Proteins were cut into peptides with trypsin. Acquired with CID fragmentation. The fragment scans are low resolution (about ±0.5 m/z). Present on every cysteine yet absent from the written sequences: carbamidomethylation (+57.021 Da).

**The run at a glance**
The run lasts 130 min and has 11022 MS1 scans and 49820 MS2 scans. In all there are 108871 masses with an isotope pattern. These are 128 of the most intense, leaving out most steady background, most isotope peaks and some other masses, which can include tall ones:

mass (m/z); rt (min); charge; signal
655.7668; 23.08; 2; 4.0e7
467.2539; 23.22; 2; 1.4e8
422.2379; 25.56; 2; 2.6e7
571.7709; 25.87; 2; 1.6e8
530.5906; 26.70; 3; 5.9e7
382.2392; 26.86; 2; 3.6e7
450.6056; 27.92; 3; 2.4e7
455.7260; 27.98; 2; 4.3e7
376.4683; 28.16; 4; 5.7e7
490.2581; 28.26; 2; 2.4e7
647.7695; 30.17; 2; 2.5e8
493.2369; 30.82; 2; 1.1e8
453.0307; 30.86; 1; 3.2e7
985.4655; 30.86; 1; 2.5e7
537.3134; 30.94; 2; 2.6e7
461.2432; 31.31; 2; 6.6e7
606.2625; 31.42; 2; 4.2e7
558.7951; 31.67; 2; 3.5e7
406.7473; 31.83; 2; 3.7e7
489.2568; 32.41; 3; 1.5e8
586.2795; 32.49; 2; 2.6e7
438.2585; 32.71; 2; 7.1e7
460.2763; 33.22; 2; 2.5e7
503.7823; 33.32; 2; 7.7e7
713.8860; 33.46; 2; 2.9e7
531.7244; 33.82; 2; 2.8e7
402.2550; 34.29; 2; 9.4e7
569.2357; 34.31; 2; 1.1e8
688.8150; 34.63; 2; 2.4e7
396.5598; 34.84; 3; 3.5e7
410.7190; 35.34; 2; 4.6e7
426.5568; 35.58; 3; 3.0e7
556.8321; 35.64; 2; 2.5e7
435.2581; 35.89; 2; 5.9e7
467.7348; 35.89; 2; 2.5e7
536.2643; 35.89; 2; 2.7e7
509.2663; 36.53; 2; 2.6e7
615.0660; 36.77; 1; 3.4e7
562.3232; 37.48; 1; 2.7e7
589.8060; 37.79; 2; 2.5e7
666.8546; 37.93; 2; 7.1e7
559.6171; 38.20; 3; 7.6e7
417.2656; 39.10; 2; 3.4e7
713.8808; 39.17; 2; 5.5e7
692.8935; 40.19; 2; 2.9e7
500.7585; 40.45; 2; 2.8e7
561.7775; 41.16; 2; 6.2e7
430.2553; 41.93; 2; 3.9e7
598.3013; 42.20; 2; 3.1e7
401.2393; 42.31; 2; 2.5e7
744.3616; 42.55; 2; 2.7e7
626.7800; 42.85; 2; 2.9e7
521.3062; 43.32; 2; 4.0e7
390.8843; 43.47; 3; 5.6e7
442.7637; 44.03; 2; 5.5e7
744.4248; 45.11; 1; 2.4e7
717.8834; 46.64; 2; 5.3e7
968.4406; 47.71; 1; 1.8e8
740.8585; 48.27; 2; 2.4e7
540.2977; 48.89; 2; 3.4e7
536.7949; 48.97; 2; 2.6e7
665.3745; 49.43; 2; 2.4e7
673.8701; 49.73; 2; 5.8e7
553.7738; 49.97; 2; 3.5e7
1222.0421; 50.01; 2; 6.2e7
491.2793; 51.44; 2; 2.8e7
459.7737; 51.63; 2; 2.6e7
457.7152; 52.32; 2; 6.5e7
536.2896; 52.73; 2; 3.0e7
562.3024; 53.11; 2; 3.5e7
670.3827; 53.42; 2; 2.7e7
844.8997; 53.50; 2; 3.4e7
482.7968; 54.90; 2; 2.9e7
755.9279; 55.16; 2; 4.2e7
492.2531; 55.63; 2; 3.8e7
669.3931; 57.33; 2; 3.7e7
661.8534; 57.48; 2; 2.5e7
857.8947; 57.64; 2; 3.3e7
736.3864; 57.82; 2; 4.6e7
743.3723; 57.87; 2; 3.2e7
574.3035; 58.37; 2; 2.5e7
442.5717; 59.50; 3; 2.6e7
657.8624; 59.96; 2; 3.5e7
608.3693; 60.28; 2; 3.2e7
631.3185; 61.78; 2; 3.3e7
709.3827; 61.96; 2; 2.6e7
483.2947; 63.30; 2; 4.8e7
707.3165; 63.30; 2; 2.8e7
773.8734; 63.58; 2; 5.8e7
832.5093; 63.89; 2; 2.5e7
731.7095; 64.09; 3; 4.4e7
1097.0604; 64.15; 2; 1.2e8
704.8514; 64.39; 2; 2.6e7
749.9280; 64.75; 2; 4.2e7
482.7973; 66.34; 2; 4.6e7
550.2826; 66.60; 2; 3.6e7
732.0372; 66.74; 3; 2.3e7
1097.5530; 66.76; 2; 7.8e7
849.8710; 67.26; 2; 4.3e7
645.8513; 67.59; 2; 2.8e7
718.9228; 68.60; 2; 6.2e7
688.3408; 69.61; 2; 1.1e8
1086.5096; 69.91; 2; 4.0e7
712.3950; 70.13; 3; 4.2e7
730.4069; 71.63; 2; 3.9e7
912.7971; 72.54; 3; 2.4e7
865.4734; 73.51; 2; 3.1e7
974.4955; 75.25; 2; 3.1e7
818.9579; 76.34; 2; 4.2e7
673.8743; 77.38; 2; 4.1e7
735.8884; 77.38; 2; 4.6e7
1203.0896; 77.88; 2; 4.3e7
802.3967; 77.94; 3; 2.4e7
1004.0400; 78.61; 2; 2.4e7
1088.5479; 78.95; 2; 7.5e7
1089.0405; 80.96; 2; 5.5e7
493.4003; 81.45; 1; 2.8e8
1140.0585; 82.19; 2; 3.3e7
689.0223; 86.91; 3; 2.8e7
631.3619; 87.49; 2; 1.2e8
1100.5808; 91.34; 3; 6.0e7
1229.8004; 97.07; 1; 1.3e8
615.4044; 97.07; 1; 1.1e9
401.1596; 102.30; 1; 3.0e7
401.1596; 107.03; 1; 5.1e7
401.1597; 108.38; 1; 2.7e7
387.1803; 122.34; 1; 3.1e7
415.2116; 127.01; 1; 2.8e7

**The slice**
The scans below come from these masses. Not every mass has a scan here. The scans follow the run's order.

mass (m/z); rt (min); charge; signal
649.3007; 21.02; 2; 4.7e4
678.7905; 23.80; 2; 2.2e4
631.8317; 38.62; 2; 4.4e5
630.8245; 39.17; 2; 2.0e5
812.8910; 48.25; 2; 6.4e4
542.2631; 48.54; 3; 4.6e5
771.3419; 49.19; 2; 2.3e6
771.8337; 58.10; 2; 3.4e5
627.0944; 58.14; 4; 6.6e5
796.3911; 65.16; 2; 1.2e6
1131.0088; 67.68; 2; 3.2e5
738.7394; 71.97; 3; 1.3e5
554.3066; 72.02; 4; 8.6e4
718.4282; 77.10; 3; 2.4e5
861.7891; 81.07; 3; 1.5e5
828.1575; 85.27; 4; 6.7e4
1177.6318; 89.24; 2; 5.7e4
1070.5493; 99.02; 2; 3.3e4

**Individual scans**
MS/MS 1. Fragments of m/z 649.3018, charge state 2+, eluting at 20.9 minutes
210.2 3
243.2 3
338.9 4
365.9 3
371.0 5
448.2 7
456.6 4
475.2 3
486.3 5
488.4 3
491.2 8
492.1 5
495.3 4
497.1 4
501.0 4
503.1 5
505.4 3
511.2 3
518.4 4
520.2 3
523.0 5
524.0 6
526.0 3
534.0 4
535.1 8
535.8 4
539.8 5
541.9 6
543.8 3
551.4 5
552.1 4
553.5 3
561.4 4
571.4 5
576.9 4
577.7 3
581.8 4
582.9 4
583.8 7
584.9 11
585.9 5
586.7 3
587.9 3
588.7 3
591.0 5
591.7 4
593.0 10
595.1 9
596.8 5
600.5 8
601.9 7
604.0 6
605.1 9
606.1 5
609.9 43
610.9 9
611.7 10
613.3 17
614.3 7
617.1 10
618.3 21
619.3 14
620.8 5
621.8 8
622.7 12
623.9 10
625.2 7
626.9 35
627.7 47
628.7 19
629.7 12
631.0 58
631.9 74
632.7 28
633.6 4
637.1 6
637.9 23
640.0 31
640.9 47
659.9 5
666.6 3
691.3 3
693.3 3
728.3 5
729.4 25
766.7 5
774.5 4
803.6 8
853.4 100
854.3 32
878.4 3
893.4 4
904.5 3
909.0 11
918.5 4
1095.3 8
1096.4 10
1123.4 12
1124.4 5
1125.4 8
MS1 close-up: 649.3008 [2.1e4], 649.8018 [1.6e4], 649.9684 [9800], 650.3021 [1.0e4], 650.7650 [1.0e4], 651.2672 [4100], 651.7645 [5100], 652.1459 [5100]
First choice: unknown

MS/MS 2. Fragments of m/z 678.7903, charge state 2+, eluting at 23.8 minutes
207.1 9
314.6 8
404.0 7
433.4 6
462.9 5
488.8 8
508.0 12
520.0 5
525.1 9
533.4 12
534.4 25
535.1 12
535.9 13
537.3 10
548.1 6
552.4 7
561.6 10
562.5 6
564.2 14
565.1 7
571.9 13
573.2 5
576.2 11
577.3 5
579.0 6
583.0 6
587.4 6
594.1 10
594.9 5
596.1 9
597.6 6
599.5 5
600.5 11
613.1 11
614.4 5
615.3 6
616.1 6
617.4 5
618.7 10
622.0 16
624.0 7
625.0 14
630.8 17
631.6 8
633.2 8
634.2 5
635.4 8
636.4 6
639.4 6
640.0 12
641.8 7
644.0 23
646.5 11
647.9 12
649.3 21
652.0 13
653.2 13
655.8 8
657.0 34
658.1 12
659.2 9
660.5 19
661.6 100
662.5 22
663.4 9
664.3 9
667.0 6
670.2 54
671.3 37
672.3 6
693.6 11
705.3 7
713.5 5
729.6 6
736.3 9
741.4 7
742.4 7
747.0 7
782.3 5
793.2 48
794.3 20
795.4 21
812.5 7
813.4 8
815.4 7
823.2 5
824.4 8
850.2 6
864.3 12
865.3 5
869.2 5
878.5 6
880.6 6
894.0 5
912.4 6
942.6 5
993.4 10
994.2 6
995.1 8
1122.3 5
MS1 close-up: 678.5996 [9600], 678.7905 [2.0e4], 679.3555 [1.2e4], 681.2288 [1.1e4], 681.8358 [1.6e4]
First choice: AYEEAGCSDNLK (90%)
Explained peaks: 576.2 [y5], 736.3 [y6], 793.2 [y7], 864.3 [y8], 993.4 [y9], 1122.3 [y10], 564.2 [b5], 207.1 [a2], 670.2 [parent-H2O 2+], 565.1 [b5 isotope], 577.3 [y5 isotope], 794.3 [y7 isotope], 865.3 [y8 isotope]

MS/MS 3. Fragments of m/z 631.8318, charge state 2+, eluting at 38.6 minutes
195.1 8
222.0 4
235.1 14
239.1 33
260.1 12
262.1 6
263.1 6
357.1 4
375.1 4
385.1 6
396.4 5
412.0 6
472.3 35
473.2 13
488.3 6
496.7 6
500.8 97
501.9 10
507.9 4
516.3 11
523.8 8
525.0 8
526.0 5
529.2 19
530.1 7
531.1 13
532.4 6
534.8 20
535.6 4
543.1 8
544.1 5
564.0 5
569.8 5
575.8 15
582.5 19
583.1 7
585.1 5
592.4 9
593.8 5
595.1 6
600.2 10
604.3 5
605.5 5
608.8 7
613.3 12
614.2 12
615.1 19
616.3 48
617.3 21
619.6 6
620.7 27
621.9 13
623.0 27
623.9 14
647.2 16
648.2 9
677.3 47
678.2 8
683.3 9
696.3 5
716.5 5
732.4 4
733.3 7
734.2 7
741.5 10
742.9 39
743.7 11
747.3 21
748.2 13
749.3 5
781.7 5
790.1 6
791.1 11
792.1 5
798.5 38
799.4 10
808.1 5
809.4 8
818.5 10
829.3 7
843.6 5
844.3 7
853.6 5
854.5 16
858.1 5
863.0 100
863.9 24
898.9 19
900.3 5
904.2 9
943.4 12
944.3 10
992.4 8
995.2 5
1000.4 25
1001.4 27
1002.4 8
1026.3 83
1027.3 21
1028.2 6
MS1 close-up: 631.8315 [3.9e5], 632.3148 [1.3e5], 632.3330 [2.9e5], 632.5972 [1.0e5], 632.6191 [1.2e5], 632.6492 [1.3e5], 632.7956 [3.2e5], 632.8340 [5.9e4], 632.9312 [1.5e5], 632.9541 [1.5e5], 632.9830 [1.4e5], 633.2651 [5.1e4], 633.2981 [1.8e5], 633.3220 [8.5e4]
First choice: VYGPVMSPAVSR (99%)
Explained peaks: 262.1 [y2], 529.2 [y5], 616.3 [y6], 747.3 [y7], 943.4 [y9], 472.3 [y9 2+], 1000.4 [y10], 500.8 [y10 2+], 582.5 [y11 2+], 263.1 [b2], 516.3 [b5], 647.2 [b6], 1001.4 [b10], 235.1 [a2], 488.3 [a5], 623.0 [parent-H2O 2+], 530.1 [y5 isotope], 617.3 [y6 isotope], 648.2 [b6 isotope], 748.2 [y7 isotope], 1002.4 [b10 isotope]

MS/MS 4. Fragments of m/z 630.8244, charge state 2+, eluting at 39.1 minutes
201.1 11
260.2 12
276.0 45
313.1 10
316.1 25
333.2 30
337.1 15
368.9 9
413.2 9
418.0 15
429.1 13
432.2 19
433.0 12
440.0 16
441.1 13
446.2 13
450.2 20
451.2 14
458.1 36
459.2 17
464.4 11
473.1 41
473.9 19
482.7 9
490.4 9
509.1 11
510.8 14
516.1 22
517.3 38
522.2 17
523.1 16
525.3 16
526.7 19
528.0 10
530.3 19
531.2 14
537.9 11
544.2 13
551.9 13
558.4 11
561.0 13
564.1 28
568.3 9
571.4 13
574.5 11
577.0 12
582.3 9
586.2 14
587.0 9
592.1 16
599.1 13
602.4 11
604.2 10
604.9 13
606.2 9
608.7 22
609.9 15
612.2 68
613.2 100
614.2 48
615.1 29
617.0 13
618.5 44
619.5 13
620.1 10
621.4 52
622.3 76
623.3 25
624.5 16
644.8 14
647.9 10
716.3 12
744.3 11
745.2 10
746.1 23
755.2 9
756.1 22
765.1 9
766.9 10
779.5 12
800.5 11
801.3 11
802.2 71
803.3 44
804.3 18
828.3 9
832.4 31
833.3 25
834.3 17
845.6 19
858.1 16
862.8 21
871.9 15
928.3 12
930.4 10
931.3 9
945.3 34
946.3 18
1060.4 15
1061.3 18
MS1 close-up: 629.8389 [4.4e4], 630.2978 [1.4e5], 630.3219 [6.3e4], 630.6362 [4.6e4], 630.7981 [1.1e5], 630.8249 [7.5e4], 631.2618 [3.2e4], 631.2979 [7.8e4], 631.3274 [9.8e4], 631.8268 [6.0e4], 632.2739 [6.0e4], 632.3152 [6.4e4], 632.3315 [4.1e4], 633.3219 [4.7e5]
First choice: SLDLSNNALGEK (99%)
Explained peaks: 276.0 [y2], 333.2 [y3], 446.2 [y4], 517.3 [y5], 832.4 [y8], 945.3 [y9], 473.1 [y9 2+], 1060.4 [y10], 201.1 [b2], 316.1 [b3], 429.1 [b4], 516.1 [b5], 744.3 [b7], 612.2 [b6-H2O], 613.2 [b6-NH3 or y6-H2O], 621.4 [parent-H2O 2+], 946.3 [y9 isotope]

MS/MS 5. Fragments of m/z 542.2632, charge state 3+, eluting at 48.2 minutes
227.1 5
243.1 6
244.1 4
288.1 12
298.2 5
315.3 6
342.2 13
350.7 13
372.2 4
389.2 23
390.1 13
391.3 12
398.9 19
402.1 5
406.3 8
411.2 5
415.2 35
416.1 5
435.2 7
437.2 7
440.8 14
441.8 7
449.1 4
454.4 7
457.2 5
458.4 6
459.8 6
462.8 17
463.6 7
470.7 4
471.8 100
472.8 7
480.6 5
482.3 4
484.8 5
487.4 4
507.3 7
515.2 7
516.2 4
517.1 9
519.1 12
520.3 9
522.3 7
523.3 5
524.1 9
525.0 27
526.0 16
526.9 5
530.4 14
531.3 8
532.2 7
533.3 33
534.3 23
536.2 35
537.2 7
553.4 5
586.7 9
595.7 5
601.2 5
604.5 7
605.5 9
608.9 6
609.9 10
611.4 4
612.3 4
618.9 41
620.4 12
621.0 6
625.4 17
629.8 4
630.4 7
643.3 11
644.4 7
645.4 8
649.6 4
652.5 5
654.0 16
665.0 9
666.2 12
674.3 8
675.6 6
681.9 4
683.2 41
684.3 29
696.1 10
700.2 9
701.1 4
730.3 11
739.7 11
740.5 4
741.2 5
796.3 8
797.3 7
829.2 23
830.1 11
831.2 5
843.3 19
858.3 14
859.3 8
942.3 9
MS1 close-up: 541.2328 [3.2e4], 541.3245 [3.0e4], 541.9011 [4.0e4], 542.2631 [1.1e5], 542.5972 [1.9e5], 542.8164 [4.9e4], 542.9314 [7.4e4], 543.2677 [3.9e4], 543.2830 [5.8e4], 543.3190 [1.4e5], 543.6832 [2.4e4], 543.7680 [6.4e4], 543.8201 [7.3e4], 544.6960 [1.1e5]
First choice: HYSSGPAELFFNQK (99%)
Explained peaks: 389.2 [y3], 536.2 [y4], 683.2 [y5], 796.3 [y6], 398.9 [y6 2+], 700.2 [b7], 350.7 [b7 2+], 829.2 [b8], 415.2 [b8 2+], 942.3 [b9], 471.8 [b9 2+], 618.9 [b11 2+], 739.7 [b13 2+], 519.1 [y4-NH3], 537.2 [y4 isotope], 701.1 [b7 isotope], 830.1 [b8 isotope]

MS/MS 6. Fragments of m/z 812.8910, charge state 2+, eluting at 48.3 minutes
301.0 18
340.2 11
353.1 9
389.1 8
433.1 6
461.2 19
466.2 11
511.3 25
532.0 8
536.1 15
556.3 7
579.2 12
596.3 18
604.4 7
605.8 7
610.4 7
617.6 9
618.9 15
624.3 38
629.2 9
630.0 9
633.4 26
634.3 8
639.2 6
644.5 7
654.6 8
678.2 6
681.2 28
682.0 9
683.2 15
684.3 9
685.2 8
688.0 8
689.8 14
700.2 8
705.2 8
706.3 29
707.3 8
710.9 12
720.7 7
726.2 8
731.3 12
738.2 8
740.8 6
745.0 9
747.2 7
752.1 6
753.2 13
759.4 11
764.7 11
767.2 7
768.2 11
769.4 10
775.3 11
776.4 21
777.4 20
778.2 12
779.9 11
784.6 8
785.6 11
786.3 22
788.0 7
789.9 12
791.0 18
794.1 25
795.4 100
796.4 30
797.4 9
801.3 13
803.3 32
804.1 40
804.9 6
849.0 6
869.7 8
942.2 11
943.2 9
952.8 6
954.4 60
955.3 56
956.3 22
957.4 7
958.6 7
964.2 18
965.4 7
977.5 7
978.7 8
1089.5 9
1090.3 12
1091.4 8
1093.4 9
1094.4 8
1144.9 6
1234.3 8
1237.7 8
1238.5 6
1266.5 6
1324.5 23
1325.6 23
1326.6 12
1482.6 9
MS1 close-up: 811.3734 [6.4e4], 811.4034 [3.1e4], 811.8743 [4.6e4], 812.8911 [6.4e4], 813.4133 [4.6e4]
Same neutral mass as scan 5, at another charge and at about the same time. Shared peaks include scan 5's b7, b9, y3, y4 and y5.
First choice: HYSSGPAELFFNQK (90%)
Explained peaks: 389.1 [y3], 536.1 [y4], 683.2 [y5], 1093.4 [y9], 1237.7 [y11], 1324.5 [y12], 301.0 [b2], 532.0 [b5], 629.2 [b6], 700.2 [b7], 942.2 [b9], 1089.5 [b10], 804.1 [parent-H2O 2+], 1094.4 [y9 isotope], 1238.5 [y11 isotope], 1325.6 [y12 isotope]

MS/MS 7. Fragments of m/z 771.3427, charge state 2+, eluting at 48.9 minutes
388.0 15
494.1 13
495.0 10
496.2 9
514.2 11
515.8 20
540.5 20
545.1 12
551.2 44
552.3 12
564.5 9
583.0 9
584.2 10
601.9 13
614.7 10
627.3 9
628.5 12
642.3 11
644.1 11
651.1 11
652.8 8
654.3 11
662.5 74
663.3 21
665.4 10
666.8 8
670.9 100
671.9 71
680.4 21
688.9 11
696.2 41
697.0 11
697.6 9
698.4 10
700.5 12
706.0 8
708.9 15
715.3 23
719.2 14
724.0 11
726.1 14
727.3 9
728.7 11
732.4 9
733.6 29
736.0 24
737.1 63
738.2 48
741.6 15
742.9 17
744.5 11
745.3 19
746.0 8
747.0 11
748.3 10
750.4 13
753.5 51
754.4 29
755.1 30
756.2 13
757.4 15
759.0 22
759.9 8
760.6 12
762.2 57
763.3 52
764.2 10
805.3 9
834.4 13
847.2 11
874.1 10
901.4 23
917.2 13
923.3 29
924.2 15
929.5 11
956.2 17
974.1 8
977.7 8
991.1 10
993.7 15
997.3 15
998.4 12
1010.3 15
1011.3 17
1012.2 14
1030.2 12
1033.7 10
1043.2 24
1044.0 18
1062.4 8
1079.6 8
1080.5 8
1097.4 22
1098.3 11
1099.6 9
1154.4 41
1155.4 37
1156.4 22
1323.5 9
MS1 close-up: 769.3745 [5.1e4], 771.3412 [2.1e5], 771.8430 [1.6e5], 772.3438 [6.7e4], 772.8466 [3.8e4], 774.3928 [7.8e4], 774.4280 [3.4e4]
First choice: NSWGSSWGEGGYVR (99%)
Explained peaks: 494.1 [y4], 551.2 [y5], 680.4 [y6], 737.1 [y7], 923.3 [y8], 1010.3 [y9], 1097.4 [y10], 1154.4 [y11], 670.9 [y12 2+], 388.0 [b3], 805.3 [b7], 514.2 [b5-H2O], 762.2 [parent-H2O 2+], 552.3 [y5 isotope], 924.2 [y8 isotope], 1098.3 [y10 isotope], 1155.4 [y11 isotope]

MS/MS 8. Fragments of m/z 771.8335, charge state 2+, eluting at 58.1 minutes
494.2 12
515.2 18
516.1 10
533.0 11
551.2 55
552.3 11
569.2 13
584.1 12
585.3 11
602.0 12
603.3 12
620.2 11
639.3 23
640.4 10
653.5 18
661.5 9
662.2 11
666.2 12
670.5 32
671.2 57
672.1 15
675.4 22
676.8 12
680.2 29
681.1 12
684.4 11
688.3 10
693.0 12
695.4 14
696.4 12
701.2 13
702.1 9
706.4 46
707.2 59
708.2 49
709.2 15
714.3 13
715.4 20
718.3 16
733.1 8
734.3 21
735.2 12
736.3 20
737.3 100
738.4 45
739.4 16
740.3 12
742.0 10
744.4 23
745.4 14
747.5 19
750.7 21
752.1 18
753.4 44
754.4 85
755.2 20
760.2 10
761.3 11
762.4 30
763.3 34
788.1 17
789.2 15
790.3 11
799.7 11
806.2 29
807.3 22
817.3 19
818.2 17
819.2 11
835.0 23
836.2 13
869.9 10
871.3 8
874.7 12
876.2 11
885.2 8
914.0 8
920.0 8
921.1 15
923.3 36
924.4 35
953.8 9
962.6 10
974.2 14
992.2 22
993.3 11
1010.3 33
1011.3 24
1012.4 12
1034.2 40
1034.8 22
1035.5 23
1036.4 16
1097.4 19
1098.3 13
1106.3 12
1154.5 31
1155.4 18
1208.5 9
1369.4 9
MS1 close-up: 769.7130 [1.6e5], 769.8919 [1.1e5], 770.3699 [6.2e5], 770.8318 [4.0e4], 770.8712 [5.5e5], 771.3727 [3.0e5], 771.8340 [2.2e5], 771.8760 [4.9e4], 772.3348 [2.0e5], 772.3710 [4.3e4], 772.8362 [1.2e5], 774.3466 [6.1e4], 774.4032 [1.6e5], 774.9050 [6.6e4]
Against scan 7, this peptide measures about 0.98 Da heavier. The peaks in common include scan 7's y5, y6, y7, y8, y9, y10, y11 and y12 2+.
First choice: N(+0.98)SWGSSWGEGGYVR (95%)
Explained peaks: 494.2 [y4], 551.2 [y5], 680.2 [y6], 737.3 [y7], 923.3 [y8], 1010.3 [y9], 1097.4 [y10], 1154.5 [y11], 671.2 [y12 2+], 533.0 [b5], 620.2 [b6], 806.2 [b7], 992.2 [b9], 1106.3 [b11], 552.3 [y5 isotope], 681.1 [y6 isotope], 738.4 [y7 isotope], 993.3 [b9 isotope], 1011.3 [y9 isotope], 1098.3 [y10 isotope], 1155.4 [y11 isotope]

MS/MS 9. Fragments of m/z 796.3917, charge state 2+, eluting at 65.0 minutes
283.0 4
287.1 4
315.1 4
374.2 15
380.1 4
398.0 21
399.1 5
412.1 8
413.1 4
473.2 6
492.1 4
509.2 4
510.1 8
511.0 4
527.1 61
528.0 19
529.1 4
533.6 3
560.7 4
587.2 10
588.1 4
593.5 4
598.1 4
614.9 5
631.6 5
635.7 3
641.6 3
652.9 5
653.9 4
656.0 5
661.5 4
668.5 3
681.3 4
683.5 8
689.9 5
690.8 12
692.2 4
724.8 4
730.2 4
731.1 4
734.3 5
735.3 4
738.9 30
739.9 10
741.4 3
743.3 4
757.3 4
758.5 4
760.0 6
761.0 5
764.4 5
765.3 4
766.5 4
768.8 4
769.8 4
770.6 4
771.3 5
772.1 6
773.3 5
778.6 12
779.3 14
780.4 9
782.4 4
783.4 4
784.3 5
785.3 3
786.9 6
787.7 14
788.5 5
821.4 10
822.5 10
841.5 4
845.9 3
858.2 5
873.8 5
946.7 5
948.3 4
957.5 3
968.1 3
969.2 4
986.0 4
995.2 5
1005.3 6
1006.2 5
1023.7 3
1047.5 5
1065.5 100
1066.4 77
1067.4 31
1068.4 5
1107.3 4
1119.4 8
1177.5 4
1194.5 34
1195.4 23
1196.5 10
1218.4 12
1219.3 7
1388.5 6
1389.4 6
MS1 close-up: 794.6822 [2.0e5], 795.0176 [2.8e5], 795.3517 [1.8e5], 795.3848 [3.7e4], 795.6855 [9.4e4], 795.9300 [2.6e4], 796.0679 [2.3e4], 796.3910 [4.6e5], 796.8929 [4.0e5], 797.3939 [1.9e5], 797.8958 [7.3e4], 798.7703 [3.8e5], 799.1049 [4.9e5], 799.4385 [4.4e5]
First choice: DPGQEPFSFNVGLGK (99%)
Explained peaks: 374.2 [y4], 473.2 [y5], 587.2 [y6], 734.3 [y7], 821.4 [y8], 1065.5 [y10], 1194.5 [y11], 690.8 [y13 2+], 738.9 [y14 2+], 398.0 [b4], 527.1 [b5], 771.3 [b7], 858.2 [b8], 1005.3 [b9], 1119.4 [b10], 1218.4 [b11], 1388.5 [b13], 1047.5 [y10-H2O], 1177.5 [y11-NH3], 380.1 [b4-H2O], 509.2 [b5-H2O], 510.1 [b5-NH3], 743.3 [a7], 399.1 [b4 isotope], 511.0 [b5-NH3 isotope], 528.0 [b5 isotope], 588.1 [y6 isotope], 1066.4 [y10 isotope], 1195.4 [y11 isotope], 1219.3 [b11 isotope], 1389.4 [b13 isotope]

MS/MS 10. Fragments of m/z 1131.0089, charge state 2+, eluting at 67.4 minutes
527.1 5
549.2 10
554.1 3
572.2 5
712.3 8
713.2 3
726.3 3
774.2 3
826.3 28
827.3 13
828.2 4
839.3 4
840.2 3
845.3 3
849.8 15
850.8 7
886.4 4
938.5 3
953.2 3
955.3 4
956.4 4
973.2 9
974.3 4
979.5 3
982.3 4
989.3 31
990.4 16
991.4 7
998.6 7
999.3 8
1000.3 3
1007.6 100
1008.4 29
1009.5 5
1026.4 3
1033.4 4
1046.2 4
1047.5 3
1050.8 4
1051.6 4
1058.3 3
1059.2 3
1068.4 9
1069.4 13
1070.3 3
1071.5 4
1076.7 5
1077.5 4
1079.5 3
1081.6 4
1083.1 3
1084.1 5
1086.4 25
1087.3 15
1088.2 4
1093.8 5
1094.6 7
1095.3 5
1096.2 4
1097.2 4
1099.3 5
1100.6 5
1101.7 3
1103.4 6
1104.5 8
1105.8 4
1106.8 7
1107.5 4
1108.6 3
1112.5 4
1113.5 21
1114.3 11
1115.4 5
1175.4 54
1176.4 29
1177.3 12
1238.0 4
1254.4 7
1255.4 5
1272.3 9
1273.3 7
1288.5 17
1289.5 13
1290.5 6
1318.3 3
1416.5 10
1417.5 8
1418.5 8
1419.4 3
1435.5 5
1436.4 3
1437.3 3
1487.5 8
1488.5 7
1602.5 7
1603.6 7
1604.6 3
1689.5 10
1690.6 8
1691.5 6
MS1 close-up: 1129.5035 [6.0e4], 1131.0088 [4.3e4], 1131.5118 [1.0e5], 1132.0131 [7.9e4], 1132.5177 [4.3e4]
First choice: SCPNLSDAQIWYNYCTLR (99%)
Explained peaks: 549.2 [y4], 712.3 [y5], 826.3 [y6], 989.3 [y7], 1175.4 [y8], 1288.5 [y9], 1416.5 [y10], 1487.5 [y11], 1689.5 [y13], 1007.6 [y16 2+], 572.2 [b5], 774.2 [b7], 973.2 [b9], 1086.4 [b10], 1272.3 [b11], 1435.5 [b12], 554.1 [b5-H2O], 955.3 [b9-H2O], 1068.4 [b10-H2O], 1069.4 [b10-NH3], 1254.4 [b11-H2O], 713.2 [y5 isotope], 974.3 [b9 isotope], 990.4 [y7 isotope], 1070.3 [b10-NH3 isotope], 1087.3 [b10 isotope], 1176.4 [y8 isotope], 1273.3 [b11 isotope], 1289.5 [y9 isotope], 1436.4 [b12 isotope], 1488.5 [y11 isotope], 1690.6 [y13 isotope]

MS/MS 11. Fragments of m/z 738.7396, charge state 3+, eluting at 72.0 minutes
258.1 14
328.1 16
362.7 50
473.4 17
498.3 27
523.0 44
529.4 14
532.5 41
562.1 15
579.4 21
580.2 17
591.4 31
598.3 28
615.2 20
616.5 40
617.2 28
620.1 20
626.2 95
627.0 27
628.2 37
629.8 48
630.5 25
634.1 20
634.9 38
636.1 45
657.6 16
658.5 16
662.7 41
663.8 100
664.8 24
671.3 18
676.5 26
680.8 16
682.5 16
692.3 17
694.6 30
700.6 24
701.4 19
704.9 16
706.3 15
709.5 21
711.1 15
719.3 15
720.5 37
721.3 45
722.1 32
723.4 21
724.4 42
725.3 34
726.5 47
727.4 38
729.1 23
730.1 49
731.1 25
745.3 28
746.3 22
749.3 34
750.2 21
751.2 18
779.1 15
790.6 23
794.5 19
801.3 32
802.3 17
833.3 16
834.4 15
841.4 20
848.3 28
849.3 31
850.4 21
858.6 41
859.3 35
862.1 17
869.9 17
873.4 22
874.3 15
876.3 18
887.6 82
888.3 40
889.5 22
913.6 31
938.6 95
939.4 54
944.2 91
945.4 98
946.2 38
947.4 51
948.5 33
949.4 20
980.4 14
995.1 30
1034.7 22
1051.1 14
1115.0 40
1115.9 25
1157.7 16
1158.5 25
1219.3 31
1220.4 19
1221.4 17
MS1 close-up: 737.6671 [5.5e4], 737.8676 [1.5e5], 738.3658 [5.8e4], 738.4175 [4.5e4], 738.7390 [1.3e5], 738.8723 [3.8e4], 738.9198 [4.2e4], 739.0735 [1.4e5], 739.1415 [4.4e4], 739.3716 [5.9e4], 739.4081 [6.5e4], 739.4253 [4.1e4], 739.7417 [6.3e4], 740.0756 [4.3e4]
First choice: DLVLGHGALAPLLAQFNEHAK (99%)
Explained peaks: 745.3 [y6], 873.4 [y7], 944.2 [y8], 634.1 [y11 2+], 726.5 [y13 2+], 790.6 [y15 2+], 887.6 [y17 2+], 629.8 [y18 3+], 328.1 [b3], 692.3 [b7], 876.3 [b9], 947.4 [b10], 523.0 [b11 2+], 1157.7 [b12], 579.4 [b12 2+], 636.1 [b13 2+], 671.3 [b14 2+], 1034.7 [b20 2+], 617.2 [b6-H2O], 874.3 [y7 isotope], 948.5 [b10 isotope]

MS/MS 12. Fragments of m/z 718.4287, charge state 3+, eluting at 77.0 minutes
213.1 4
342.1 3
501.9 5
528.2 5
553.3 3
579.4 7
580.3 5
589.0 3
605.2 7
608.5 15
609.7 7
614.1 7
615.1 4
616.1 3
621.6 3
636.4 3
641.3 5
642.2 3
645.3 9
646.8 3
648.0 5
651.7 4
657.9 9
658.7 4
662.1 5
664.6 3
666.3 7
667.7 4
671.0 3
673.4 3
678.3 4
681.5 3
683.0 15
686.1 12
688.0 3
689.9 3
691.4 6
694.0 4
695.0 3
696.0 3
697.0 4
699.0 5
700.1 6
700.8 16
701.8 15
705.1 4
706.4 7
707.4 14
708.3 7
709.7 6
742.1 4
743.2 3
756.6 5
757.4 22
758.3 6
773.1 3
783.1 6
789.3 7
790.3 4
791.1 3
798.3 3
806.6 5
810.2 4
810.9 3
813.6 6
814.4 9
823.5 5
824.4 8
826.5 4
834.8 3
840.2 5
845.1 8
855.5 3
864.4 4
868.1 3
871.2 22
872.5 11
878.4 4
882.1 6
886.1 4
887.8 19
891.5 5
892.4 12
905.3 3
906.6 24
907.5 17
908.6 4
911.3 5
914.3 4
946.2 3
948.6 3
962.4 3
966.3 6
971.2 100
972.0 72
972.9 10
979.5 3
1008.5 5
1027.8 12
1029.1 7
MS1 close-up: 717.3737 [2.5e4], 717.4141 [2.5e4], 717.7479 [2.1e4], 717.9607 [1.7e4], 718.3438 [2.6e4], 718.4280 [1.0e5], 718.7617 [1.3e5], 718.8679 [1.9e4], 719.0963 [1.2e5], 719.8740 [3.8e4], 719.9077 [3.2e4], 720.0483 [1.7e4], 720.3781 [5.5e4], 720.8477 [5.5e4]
First choice: VLEADIVVVGVGGRPLTALFK (99%)
Explained peaks: 579.4 [y5], 608.5 [y12 2+], 657.9 [y13 2+], 707.4 [y14 2+], 757.4 [y15 2+], 871.2 [y17 2+], 906.6 [y18 2+], 971.2 [y19 2+], 1027.8 [y20 2+], 213.1 [b2], 641.3 [b6], 683.0 [b14 2+]

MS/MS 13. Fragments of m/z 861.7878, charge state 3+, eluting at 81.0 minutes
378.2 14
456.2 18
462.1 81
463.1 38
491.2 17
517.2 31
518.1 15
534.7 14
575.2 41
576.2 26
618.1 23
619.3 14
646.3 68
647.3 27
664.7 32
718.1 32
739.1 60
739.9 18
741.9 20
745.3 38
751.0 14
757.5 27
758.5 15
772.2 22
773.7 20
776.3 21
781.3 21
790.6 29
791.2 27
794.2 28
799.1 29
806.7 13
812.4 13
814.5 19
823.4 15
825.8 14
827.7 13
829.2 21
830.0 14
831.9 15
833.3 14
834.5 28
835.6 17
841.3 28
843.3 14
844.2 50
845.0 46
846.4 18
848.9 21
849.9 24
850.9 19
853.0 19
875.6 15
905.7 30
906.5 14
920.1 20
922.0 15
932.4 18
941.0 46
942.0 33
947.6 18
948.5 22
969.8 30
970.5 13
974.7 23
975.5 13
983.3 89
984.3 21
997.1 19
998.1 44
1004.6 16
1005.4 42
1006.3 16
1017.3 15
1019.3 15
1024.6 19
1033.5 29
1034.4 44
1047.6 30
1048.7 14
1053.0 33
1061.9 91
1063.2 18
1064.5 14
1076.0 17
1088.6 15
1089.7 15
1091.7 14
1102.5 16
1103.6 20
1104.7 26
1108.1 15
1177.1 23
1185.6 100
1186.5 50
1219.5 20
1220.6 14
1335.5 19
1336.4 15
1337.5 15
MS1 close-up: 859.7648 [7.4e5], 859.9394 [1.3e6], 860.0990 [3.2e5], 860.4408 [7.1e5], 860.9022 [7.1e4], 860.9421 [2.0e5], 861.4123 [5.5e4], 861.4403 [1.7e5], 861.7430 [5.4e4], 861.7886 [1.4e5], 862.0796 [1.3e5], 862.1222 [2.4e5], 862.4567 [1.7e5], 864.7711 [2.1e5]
First choice: TLYIKPPGNTYSFNELVALWEK (99%)
Explained peaks: 462.1 [y3], 575.2 [y4], 646.3 [y5], 745.3 [y6], 983.3 [y17 2+], 1103.6 [y19 2+], 1185.6 [y20 2+], 378.2 [b3], 491.2 [b4], 741.9 [b13 2+], 799.1 [b14 2+], 920.1 [b16 2+], 969.8 [b17 2+], 1005.4 [b18 2+], 1061.9 [b19 2+], 1335.5 [y11 or b12], 647.3 [y5 isotope]

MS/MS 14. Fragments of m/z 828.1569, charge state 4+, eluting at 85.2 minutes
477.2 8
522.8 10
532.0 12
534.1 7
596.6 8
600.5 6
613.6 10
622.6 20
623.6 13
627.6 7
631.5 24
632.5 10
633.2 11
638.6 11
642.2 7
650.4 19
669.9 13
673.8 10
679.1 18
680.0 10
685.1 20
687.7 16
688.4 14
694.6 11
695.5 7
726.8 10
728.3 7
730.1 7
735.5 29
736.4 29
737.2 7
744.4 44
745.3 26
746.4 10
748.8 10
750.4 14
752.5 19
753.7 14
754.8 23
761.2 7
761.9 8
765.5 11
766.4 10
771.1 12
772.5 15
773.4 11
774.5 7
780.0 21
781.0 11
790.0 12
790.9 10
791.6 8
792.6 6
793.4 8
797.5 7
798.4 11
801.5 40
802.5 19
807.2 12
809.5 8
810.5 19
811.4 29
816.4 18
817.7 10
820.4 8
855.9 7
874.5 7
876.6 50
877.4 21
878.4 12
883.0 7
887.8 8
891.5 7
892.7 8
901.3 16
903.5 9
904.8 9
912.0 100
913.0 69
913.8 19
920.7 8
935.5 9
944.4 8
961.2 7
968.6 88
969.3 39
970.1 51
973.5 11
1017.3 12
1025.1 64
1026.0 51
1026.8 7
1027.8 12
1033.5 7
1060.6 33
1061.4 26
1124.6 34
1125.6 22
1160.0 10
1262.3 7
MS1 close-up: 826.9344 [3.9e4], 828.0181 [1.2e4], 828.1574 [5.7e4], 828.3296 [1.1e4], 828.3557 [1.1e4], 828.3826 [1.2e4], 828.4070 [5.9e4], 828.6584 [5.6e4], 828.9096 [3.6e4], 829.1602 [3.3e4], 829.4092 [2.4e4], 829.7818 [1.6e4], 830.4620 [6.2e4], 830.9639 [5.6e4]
First choice: DKATSNICTAQALLANMAAMYAVYHGPEGLK (90%)
Explained peaks: 600.5 [y6], 876.6 [y16 2+], 912.0 [y17 2+], 968.6 [y18 2+], 1025.1 [y19 2+], 1060.6 [y20 2+], 1124.6 [y21 2+], 1160.0 [y22 2+], 532.0 [b10 2+], 631.5 [b12 2+], 744.4 [b14 2+], 780.0 [b15 2+], 973.5 [b19 2+ or b9-H2O]

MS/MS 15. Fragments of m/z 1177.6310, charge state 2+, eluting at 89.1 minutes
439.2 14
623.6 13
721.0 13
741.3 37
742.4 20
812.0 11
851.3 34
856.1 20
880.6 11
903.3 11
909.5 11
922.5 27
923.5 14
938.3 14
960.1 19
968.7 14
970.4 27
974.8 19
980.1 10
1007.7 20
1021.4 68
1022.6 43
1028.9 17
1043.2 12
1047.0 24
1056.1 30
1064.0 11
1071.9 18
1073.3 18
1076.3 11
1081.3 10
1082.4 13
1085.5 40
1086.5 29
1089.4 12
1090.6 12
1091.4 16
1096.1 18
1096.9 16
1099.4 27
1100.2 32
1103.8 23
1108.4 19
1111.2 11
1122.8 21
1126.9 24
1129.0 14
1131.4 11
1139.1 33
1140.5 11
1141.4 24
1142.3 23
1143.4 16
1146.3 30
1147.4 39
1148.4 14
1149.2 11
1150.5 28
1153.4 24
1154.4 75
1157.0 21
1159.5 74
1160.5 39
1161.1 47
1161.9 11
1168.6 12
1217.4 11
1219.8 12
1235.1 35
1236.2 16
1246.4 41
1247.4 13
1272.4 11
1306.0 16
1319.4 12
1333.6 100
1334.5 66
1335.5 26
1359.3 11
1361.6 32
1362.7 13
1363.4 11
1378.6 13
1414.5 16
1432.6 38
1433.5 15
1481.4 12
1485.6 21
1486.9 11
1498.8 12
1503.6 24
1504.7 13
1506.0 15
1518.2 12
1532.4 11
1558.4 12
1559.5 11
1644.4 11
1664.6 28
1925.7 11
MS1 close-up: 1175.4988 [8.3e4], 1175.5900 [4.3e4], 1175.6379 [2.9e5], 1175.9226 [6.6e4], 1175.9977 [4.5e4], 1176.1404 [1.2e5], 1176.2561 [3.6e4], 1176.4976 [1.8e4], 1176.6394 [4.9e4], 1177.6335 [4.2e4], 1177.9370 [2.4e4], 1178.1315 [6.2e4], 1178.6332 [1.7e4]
First choice: unassigned

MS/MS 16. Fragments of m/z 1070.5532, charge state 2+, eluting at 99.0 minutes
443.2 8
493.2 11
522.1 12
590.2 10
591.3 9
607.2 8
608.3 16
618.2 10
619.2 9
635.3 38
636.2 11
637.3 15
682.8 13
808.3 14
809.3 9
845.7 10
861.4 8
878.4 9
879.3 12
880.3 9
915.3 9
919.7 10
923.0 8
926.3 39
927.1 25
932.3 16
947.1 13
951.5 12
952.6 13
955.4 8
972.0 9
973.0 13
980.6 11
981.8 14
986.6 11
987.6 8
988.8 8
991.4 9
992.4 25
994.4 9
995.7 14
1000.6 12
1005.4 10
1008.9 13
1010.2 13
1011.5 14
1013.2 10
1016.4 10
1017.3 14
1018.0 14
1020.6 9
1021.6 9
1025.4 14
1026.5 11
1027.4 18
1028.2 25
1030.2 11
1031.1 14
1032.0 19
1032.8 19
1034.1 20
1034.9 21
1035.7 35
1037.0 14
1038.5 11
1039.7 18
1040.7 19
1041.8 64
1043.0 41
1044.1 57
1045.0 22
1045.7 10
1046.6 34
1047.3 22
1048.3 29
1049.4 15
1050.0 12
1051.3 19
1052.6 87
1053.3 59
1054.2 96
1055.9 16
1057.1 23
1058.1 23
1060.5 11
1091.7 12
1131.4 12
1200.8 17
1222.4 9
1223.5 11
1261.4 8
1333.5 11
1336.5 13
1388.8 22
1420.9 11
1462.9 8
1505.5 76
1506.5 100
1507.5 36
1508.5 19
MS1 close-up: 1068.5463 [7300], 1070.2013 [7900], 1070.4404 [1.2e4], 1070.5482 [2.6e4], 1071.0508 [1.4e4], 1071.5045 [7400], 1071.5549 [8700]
First choice: FFNLLPGEMVLASLDGFNR (65%)
Explained peaks: 493.2 [y4], 608.3 [y5], 808.3 [y7], 879.3 [y8], 992.4 [y9], 1091.7 [y10], 1222.4 [y11], 1505.5 [y14], 522.1 [b4], 635.3 [b5], 590.2 [y5-H2O], 861.4 [y8-H2O], 618.2 [b5-NH3], 1131.4 [b10-NH3], 636.2 [b5 isotope], 809.3 [y7 isotope]

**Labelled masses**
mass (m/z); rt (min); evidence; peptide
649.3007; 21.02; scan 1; not assigned
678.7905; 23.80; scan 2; AYEEAGCSDNLK
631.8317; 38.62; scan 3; VYGPVMSPAVSR
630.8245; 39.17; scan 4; SLDLSNNALGEK
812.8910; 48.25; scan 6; HYSSGPAELFFNQK
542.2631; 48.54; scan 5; HYSSGPAELFFNQK
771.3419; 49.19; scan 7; NSWGSSWGEGGYVR
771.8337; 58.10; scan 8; N(+0.98)SWGSSWGEGGYVR
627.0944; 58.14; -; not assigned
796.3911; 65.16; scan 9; DPGQEPFSFNVGLGK
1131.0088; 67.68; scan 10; SCPNLSDAQIWYNYCTLR
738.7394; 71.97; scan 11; DLVLGHGALAPLLAQFNEHAK
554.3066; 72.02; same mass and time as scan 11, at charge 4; DLVLGHGALAPLLAQFNEHAK
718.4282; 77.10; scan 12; VLEADIVVVGVGGRPLTALFK
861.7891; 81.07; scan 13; TLYIKPPGNTYSFNELVALWEK
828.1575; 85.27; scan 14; DKATSNICTAQALLANMAAMYAVYHGPEGLK
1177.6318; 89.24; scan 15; not assigned
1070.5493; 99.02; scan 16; FFNLLPGEMVLASLDGFNR (uncertain)